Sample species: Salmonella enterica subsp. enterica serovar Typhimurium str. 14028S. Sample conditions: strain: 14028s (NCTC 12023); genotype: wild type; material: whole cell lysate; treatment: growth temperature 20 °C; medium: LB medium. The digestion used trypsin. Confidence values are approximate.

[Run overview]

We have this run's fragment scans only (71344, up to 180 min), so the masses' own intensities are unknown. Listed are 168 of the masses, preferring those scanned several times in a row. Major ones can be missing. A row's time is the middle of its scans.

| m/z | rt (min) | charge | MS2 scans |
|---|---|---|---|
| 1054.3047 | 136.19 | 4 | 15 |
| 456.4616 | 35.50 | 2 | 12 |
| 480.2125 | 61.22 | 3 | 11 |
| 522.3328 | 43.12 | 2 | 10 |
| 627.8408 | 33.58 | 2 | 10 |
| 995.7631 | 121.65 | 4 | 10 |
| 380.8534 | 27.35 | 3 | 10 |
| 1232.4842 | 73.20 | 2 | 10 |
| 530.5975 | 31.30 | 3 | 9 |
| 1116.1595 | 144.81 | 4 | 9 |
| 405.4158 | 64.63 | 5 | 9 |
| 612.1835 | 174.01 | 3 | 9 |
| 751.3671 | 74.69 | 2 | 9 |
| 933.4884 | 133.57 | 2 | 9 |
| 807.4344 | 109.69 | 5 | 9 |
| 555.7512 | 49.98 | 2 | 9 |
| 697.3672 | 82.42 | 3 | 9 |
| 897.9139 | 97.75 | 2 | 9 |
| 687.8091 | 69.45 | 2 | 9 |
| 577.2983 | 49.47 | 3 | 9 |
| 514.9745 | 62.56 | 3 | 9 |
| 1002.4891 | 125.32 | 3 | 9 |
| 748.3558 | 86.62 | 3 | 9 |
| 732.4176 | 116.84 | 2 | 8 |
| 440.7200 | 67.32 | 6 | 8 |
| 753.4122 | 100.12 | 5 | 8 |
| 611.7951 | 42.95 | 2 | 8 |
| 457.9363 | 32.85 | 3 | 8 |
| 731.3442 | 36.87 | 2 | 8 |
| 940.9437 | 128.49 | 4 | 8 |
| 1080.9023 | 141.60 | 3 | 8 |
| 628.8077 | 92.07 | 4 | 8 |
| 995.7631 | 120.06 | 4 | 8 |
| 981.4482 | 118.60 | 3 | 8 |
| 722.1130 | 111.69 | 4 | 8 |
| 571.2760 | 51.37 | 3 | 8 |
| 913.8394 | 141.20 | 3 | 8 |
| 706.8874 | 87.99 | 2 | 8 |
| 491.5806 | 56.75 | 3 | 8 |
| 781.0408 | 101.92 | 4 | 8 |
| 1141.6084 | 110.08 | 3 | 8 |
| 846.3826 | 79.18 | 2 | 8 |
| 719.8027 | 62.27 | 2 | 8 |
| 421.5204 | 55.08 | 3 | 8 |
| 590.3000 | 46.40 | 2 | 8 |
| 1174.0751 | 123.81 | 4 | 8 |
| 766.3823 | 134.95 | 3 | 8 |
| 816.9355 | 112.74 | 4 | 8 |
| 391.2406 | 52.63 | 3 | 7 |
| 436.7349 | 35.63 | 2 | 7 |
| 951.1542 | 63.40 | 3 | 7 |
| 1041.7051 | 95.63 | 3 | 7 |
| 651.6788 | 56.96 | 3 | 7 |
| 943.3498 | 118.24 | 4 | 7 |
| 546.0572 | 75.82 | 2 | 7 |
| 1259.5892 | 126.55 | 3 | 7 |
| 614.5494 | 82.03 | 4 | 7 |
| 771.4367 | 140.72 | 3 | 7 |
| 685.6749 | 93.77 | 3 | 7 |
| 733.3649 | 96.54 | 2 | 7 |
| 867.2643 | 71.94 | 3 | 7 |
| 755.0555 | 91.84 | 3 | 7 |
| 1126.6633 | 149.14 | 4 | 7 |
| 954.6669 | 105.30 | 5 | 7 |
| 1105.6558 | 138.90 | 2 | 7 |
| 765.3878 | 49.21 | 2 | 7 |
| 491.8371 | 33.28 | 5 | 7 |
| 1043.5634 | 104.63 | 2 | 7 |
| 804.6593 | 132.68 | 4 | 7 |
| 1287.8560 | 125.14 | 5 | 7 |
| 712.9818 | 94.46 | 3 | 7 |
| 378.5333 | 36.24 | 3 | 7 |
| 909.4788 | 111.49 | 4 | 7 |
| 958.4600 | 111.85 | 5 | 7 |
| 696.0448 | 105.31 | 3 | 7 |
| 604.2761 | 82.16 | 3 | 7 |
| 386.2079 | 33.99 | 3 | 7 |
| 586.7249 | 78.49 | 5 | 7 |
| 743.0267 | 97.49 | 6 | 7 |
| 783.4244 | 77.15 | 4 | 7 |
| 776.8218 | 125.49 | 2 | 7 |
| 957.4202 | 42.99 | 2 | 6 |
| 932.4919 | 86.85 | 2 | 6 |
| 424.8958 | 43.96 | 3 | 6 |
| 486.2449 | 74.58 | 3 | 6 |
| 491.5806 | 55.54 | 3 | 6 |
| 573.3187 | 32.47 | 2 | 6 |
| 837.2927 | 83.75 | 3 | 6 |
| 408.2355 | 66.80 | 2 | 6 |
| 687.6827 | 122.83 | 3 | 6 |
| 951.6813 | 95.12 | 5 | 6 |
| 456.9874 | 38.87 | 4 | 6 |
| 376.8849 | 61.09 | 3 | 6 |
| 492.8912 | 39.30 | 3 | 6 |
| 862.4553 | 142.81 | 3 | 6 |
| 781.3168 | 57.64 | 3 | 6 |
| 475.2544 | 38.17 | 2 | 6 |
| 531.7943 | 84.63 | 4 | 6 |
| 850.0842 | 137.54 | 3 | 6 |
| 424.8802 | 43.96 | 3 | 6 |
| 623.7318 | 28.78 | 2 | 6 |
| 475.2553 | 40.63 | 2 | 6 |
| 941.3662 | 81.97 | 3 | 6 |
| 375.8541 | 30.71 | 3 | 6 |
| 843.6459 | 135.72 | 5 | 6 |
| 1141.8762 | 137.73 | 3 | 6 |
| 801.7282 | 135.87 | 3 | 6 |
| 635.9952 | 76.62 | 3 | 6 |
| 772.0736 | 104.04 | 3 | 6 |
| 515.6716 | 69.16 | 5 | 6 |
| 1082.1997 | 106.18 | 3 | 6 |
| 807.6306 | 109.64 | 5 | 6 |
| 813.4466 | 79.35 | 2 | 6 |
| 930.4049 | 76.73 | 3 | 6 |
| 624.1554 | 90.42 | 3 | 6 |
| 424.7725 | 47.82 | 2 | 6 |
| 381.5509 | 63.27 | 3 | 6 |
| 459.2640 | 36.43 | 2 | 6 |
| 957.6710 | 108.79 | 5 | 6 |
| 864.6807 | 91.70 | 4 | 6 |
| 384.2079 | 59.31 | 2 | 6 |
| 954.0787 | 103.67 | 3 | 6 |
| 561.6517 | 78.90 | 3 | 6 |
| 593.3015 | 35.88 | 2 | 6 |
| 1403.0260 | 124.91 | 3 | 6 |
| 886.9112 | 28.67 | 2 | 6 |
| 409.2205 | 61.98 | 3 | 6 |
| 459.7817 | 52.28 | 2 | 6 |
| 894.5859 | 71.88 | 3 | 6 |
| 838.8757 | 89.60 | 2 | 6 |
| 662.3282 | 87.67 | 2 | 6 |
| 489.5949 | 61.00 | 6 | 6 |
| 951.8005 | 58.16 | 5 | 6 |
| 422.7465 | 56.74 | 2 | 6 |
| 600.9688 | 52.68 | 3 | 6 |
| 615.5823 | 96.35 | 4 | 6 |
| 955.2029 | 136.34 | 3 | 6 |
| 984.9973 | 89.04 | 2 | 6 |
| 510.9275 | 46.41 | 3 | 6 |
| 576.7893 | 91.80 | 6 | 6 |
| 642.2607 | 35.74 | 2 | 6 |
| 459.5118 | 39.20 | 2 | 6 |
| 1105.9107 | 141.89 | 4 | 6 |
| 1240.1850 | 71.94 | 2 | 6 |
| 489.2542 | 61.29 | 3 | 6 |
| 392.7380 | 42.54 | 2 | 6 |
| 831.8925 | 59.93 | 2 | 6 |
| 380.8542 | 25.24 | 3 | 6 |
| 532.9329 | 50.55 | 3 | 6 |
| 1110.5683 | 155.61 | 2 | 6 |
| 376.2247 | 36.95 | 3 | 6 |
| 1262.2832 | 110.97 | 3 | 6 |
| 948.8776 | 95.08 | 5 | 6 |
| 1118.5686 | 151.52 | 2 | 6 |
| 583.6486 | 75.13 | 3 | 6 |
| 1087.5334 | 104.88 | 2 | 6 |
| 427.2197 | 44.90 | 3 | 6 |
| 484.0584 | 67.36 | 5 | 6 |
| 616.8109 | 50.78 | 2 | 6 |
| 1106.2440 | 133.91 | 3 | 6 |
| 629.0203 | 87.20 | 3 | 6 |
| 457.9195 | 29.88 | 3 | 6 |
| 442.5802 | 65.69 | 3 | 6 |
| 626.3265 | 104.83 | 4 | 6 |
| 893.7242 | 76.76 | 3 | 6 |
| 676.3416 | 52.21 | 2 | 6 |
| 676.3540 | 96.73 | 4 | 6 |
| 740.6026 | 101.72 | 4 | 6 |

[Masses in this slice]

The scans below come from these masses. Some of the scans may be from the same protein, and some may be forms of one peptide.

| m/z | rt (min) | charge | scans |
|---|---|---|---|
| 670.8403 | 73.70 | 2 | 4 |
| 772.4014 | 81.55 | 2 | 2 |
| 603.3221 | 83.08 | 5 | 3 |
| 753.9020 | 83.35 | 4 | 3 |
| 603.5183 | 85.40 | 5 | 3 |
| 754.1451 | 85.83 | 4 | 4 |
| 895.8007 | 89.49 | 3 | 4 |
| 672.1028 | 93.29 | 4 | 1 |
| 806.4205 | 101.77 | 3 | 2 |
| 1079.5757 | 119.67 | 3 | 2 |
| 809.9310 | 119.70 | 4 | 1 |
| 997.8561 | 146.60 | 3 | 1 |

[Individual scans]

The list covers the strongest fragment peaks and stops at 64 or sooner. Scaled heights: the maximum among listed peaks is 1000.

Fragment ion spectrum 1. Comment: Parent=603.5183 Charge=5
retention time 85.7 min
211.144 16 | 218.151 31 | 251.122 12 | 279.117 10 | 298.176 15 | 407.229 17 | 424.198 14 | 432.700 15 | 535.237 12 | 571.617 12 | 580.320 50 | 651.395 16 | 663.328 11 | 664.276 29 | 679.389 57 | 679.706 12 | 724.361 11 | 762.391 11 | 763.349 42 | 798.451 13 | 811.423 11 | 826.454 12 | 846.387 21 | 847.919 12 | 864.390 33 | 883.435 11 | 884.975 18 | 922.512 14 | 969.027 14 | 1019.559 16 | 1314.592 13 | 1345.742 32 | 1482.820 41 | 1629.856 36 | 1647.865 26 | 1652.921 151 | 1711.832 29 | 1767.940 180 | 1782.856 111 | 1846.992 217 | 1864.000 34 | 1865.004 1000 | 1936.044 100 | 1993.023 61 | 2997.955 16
First choice: MFQQEVTITAPN(deam)GLHTRPAAQFVKEAK (prob. 98%)
From: Phosphocarrier protein HPr (ptsH, P0AA07)
Explained peaks: y2 at 218.151 | y12 at 1345.742 | y13 at 1482.820 | y14^2+ at 798.451 | y15 at 1652.921 | y16 at 1767.940 | y17 at 1865.004 | y18 at 1936.044 | y19^3+ at 679.706 | b2 at 279.117 | b4 at 535.237 | b5 at 664.276 | b6 at 763.349 | b7 at 864.390 | y17-18 at 1846.992 | b7-18 at 846.387 | a2 at 251.122

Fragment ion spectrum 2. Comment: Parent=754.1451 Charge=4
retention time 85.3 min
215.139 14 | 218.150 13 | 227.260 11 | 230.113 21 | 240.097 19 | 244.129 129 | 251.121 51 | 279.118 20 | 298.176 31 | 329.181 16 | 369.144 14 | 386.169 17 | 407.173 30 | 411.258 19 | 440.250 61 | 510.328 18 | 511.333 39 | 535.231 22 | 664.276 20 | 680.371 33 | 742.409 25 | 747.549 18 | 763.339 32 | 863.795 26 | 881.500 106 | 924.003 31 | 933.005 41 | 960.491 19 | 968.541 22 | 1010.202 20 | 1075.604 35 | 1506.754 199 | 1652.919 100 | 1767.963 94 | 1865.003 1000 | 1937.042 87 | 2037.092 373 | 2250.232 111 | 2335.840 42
The same neutral mass as scan 1, at another charge and at about the same time. The peaks in common include that scan's b2, b4, b5, b6, y2, y15, y16 and y17.
First choice: MFQQEVTITAPN(deam)GLHTRPAAQFVKEAK (prob. 85%); MFQQEVTITAPNGLHTRPAAQ(deam)FVKEAK (prob. 5%)
Positional isomers that this scan does not fully resolve.
From: Phosphocarrier protein HPr (ptsH, P0AA07)
Explained peaks (first sequence): y2 at 218.150 | y15 at 1652.919 | y16 at 1767.963 | y17 at 1865.003 | y17^2+ at 933.005 | y18^2+ at 968.541 | y19 at 2037.092 | y20^2+ at 1075.604 | b2 at 279.118 | b3 at 407.173 | b4 at 535.231 | b5 at 664.276 | b6 at 763.339 | y3-18 at 329.181 | y17-18^2+ at 924.003 | a2 at 251.121 | internal TI at 215.139 | internal QQE at 386.169

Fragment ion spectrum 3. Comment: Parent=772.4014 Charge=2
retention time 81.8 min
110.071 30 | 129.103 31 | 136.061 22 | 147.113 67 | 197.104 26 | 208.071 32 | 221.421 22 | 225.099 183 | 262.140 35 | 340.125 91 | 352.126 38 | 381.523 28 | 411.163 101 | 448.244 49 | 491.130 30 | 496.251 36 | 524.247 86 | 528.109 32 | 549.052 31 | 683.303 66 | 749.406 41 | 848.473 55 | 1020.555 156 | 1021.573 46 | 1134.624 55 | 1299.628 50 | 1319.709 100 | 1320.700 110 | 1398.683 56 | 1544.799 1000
First choice: SHDALTAVTSLSVDK (prob. 99%)
From: Large ribosomal subunit protein bL32 (rpmF, P0A7N6)
Explained peaks: y1 at 147.113 | y2 at 262.140 | y4 at 448.244 | y7 at 749.406 | y8 at 848.473 | y10 at 1020.555 | y13 at 1319.709 | b2 at 225.099 | b3 at 340.125 | b4 at 411.163 | b5 at 524.247 | y1-18 at 129.103 | a2 at 197.104 | a5 at 496.251 | Imm-H at 110.071

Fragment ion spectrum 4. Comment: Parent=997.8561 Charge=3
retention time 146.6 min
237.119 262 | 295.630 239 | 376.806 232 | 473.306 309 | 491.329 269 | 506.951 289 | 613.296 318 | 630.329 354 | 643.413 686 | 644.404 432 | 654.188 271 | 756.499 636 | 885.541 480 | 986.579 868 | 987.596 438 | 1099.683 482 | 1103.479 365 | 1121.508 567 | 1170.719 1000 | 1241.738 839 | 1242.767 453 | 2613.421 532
First choice: TTAAAC(cam)LMTEAPSFANLAALTELGIQVVK (prob. 90%)
From: Aspartate--tRNA ligase (aspS, Q8ZNV2)
Explained peaks: y4 at 473.306 | y6 at 643.413 | y7 at 756.499 | y8 at 885.541 | y9 at 986.579 | y10 at 1099.683 | y11 at 1170.719 | y12 at 1241.738 | b11 at 1121.508 | b11-18 at 1103.479 | internal PSFANL at 630.329

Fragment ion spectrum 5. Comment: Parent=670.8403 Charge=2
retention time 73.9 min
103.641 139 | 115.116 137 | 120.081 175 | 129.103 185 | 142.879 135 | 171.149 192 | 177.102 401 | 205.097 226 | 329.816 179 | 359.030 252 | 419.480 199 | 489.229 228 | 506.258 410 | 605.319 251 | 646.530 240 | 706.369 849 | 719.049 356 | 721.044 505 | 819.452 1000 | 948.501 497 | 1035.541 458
First choice: GFTSEITVTSNGK (prob. 99%)
From: Phosphocarrier protein HPr (ptsH, P0AA07)
Explained peaks: y5 at 506.258 | y6 at 605.319 | y7 at 706.369 | y8 at 819.452 | y9 at 948.501 | y10 at 1035.541 | b2 at 205.097 | y1-18 at 129.103 | y5-17 at 489.229 | a2 at 177.102 | Imm-F at 120.081

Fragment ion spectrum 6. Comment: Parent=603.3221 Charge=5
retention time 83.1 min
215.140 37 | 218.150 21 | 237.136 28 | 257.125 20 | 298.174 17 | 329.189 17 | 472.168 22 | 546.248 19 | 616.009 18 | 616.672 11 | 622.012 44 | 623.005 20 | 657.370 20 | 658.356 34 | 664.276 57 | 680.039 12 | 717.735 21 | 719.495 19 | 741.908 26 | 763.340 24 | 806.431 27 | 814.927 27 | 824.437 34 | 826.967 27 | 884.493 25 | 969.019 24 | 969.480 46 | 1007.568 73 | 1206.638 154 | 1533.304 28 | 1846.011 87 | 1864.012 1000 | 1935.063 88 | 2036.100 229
Against scan 2, the neutral mass is about 0.98 Da lighter. Recurring here: scan 2's b5, b6 and y2. Moved by the same mass: that scan's y17 to 1864.012, y19 to 2036.100.
First choice: MFQQEVTITAPNGLHTRPAAQFVKEAK (prob. 90%)
From: Phosphocarrier protein HPr (ptsH, P0AA07)
Explained peaks: y2 at 218.150 | y13^2+ at 741.908 | y15^2+ at 826.967 | y17 at 1864.012 | y17^3+ at 622.012 | y18 at 1935.063 | y19 at 2036.100 | b5 at 664.276 | b6 at 763.340 | y17-18 at 1846.011 | internal TI at 215.140 | internal QQ at 257.125

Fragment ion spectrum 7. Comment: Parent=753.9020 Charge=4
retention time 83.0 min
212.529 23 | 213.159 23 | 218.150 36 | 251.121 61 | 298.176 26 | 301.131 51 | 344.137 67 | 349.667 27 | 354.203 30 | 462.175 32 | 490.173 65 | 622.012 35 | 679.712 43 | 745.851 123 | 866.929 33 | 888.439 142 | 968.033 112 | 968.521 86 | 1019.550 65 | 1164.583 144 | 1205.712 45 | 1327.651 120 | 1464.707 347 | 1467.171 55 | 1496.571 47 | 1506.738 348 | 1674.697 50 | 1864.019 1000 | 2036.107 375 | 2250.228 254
Same neutral mass as scan 6, at another charge and at about the same time. Recurring here: that scan's y2, y17, y17^3+ and y19.
First choice: MFQQEVTITAPNGLHTRPAAQFVKEAK (prob. 60%)
From: Phosphocarrier protein HPr (ptsH, P0AA07), if the peptide is right
Explained peaks: y2 at 218.150 | y17 at 1864.019 | y17^3+ at 622.012 | y18^2+ at 968.033 | y19 at 2036.107 | y21 at 2250.228 | a2 at 251.121

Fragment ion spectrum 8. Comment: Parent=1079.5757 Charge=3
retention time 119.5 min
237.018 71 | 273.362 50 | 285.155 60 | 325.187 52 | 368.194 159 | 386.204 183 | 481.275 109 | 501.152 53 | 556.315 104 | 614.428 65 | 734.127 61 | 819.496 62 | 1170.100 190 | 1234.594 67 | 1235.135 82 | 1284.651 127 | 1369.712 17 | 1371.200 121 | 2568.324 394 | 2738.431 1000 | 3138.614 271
First choice: (carb)-LQTLGLTQGTVVTISAEGEDEQKAVEHLVK (prob. 40%)
From: Phosphocarrier protein HPr (ptsH, P0AA07), if the peptide is right
Explained peaks: y22^2+ at 1170.100 | y24 at 2568.324 | y24^2+ at 1284.651 | y26 at 2738.431 | y26^2+ at 1369.712 | b2 at 285.155 | b3 at 386.204 | b5 at 556.315 | b26^2+ at 1371.200 | b3-18 at 368.194 | b4-18 at 481.275

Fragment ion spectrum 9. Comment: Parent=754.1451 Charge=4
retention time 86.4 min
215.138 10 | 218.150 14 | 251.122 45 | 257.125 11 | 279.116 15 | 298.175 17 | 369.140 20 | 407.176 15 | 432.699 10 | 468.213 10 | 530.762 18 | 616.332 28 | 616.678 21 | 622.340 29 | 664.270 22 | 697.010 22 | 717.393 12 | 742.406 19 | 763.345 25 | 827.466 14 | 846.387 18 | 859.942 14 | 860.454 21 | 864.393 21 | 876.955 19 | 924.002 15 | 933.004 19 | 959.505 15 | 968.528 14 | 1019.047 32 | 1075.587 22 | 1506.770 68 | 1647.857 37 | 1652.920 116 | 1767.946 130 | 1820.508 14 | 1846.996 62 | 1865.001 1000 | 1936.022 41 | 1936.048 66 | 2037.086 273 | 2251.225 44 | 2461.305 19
The same precursor as scan 2. Shared peaks include that scan's y2, y15, y16, y17, y17^2+, y18^2+, y19 and y20^2+.
First choice: MFQQEVTITAPN(deam)GLHTRPAAQFVKEAK (prob. 75%); MFQQEVTITAPNGLHTRPAAQ(deam)FVKEAK (prob. 10%)
Positional isomers that this scan does not fully resolve.
From: Phosphocarrier protein HPr (ptsH, P0AA07)
Explained peaks (first sequence): y2 at 218.150 | y15 at 1652.920 | y16 at 1767.946 | y17 at 1865.001 | y17^2+ at 933.004 | y17^3+ at 622.340 | y18 at 1936.048 | y18^2+ at 968.528 | y19 at 2037.086 | y19^2+ at 1019.047 | y20^2+ at 1075.587 | y20^3+ at 717.393 | y21 at 2251.225 | b2 at 279.116 | b3 at 407.176 | b5 at 664.270 | b6 at 763.345 | b7 at 864.393 | y17-18 at 1846.996 | y17-18^2+ at 924.002 | y23-18 at 2461.305 | b7-18 at 846.387 | a2 at 251.122 | internal TI at 215.138 | internal QQ at 257.125

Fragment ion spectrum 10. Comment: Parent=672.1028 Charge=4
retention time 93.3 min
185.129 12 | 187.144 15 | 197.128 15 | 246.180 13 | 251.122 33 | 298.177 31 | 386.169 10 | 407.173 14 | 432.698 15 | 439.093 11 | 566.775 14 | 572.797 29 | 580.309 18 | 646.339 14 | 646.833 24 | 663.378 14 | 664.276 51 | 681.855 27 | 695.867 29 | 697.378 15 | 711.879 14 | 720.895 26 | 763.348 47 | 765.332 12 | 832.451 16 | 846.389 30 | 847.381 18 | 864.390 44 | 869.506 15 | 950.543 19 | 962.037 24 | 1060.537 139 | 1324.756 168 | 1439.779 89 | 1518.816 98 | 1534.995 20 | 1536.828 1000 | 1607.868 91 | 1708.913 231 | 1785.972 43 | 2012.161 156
Against scan 2, the neutral mass is about 328.17 Da lighter. The peaks in common include scan 2's b3, b5 and b6. Shifted by that mass: that scan's y15 to 1324.756 (y12 here), y16 to 1439.779 (y13 here), y17 to 1536.828 (y14 here), y19 to 1708.913 (y16 here).
First choice: MFQQEVTITAPN(deam)GLHTRPAAQFVK (prob. 98%)
From: Phosphocarrier protein HPr (ptsH, P0AA07)
Explained peaks: y2 at 246.180 | y3^2+ at 197.128 | y6 at 663.378 | y12 at 1324.756 | y13 at 1439.779 | y14 at 1536.828 | y15 at 1607.868 | y16 at 1708.913 | y18^2+ at 962.037 | b3 at 407.173 | b5 at 664.276 | b6 at 763.348 | b7 at 864.390 | y13-17^2+ at 711.879 | y14-18 at 1518.816 | b7-18 at 846.389 | a2 at 251.122 | internal QQE at 386.169

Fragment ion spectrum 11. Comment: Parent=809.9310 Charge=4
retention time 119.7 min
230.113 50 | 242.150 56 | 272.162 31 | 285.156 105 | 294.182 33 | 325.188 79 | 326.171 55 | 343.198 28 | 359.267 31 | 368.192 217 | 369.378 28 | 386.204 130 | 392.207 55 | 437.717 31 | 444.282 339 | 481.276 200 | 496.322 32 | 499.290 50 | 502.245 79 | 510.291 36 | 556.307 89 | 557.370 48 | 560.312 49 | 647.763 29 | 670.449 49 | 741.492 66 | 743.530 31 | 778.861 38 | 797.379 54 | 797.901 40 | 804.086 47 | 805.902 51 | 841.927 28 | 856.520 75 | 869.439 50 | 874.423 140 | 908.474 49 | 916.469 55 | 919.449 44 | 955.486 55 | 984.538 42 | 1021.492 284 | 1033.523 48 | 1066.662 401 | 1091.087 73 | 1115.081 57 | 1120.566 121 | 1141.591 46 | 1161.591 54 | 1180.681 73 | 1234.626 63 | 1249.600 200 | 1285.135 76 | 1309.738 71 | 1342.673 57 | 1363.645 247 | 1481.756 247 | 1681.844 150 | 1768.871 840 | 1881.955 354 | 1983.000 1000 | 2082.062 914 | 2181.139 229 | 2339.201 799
First choice: (carb)-LQTLGLTQGTVVTISAEGEDEQKAVEHLVK (prob. 80%)
From: Phosphocarrier protein HPr (ptsH, P0AA07), if the peptide is right
Explained peaks: y3 at 359.267 | y4 at 496.322 | y6^3+ at 242.150 | y10 at 1180.681 | y13 at 1481.756 | y14^2+ at 805.902 | y15 at 1681.844 | y16 at 1768.871 | y17 at 1881.955 | y18 at 1983.000 | y19 at 2082.062 | y20 at 2181.139 | y20^2+ at 1091.087 | y21^2+ at 1141.591 | y22 at 2339.201 | b2 at 285.156 | b3 at 386.204 | b4 at 499.290 | b5 at 556.307 | y14-17^2+ at 797.379 | y22-17^2+ at 1161.591 | b3-18 at 368.192 | b4-18 at 481.276 | internal QT at 230.113 | internal TLG at 272.162 | internal QTL-18 at 325.188 | internal QTL at 343.198

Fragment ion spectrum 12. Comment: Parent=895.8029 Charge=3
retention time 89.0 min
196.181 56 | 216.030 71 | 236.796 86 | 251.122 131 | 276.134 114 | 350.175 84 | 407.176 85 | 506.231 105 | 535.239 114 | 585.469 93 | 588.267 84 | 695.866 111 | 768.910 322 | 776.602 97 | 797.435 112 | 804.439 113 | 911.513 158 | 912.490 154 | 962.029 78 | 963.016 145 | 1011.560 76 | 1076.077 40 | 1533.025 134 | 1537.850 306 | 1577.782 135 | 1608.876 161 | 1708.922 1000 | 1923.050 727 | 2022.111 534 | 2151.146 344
Same neutral mass as scan 10, at another charge, but 4 min earlier. The peaks in common include that scan's b3, y16 and y18^2+.
First choice: MFQQEVTITAPN(deam)GLHTRPAAQFVK (prob. 65%)
From: Phosphocarrier protein HPr (ptsH, P0AA07), if the peptide is right
Explained peaks: y14^2+ at 768.910 | y15^2+ at 804.439 | y16 at 1708.922 | y17^2+ at 911.513 | y18 at 1923.050 | y18^2+ at 962.029 | y19 at 2022.111 | y19^2+ at 1011.560 | y20 at 2151.146 | y20^2+ at 1076.077 | b3 at 407.176 | b4 at 535.239 | a2 at 251.122 | internal FQ at 276.134

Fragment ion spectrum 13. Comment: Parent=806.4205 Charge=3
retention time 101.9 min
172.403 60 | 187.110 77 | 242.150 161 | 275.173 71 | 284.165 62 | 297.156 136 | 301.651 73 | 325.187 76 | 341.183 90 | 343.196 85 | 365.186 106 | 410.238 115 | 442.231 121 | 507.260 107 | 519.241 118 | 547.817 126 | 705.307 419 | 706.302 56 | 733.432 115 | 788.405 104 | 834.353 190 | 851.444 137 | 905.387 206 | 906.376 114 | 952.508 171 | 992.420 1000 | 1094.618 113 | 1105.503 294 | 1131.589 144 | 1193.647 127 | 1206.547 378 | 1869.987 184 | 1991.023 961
First choice: LQTLGLTQGTVVTISAEGEDEQK (prob. 90%)
From: Phosphocarrier protein HPr (ptsH, P0AA07)
Explained peaks: y2 at 275.173 | y4 at 519.241 | y6 at 705.307 | y7 at 834.353 | y8 at 905.387 | y9 at 992.420 | y10 at 1105.503 | y11 at 1206.547 | b2 at 242.150 | b3 at 343.196 | b3-18 at 325.187 | b11-18 at 1094.618

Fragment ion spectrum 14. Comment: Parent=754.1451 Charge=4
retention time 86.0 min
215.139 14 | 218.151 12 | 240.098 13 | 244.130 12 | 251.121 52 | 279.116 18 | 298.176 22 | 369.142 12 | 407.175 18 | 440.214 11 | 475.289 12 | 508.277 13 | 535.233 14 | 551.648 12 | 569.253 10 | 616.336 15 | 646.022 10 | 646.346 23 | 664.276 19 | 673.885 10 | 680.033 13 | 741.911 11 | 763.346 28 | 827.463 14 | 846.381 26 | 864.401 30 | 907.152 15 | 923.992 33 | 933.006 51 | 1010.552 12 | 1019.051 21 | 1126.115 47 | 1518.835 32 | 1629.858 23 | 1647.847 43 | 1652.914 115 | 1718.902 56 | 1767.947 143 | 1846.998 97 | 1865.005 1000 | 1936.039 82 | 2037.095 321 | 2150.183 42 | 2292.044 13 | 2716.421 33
The same precursor as scan 2. The peaks in common include scan 2's b5, b6, y2, y15, y16, y17, y17^2+ and y19.
First choice: MFQQEVTITAPN(deam)GLHTRPAAQFVKEAK (prob. 90%)
From: Phosphocarrier protein HPr (ptsH, P0AA07)
Explained peaks: y2 at 218.151 | y4 at 475.289 | y13^2+ at 741.911 | y15 at 1652.914 | y15^3+ at 551.648 | y16 at 1767.947 | y17 at 1865.005 | y17^2+ at 933.006 | y18 at 1936.039 | y18^3+ at 646.022 | y19 at 2037.095 | y19^2+ at 1019.051 | y20 at 2150.183 | y21^2+ at 1126.115 | b2 at 279.116 | b3 at 407.175 | b4 at 535.233 | b5 at 664.276 | b6 at 763.346 | b7 at 864.401 | y17-18 at 1846.998 | y17-18^2+ at 923.992 | b7-18 at 846.381 | a2 at 251.121 | internal TI at 215.139

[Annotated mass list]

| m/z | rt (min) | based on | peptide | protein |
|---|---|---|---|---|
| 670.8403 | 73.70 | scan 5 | GFTSEITVTSNGK | ptsH |
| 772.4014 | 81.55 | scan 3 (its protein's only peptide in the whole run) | SHDALTAVTSLSVDK | rpmF (rests on one peptide) |
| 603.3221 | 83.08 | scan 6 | MFQQEVTITAPNGLHTRPAAQFVKEAK | ptsH |
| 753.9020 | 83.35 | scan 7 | MFQQEVTITAPNGLHTRPAAQFVKEAK (uncertain) | ptsH, if the peptide is right |
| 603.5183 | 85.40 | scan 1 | MFQQEVTITAPN(deam)GLHTRPAAQFVKEAK | ptsH |
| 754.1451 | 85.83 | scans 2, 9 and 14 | MFQQEVTITAPN(deam)GLHTRPAAQFVKEAK | ptsH |
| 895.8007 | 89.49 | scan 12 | MFQQEVTITAPN(deam)GLHTRPAAQFVK (uncertain) | ptsH, if the peptide is right |
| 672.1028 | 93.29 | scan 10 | MFQQEVTITAPN(deam)GLHTRPAAQFVK | ptsH |
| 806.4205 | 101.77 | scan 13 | LQTLGLTQGTVVTISAEGEDEQK | ptsH |
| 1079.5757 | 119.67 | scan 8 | (carb)-LQTLGLTQGTVVTISAEGEDEQKAVEHLVK (only a guess) | ptsH, if the peptide is right |
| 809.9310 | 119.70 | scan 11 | (carb)-LQTLGLTQGTVVTISAEGEDEQKAVEHLVK (uncertain) | ptsH, if the peptide is right |
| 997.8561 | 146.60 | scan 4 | TTAAAC(cam)LMTEAPSFANLAALTELGIQVVK | aspS |

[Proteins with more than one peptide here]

- Scans 1, 2, 5, 6, 9, 10, 13 and 14: 4 peptides of Phosphocarrier protein HPr (ptsH, P0AA07). These scans cover residues 1-40 and 50-72 of its 85 residues. Scans 7, 8, 11 and 12 may belong here too.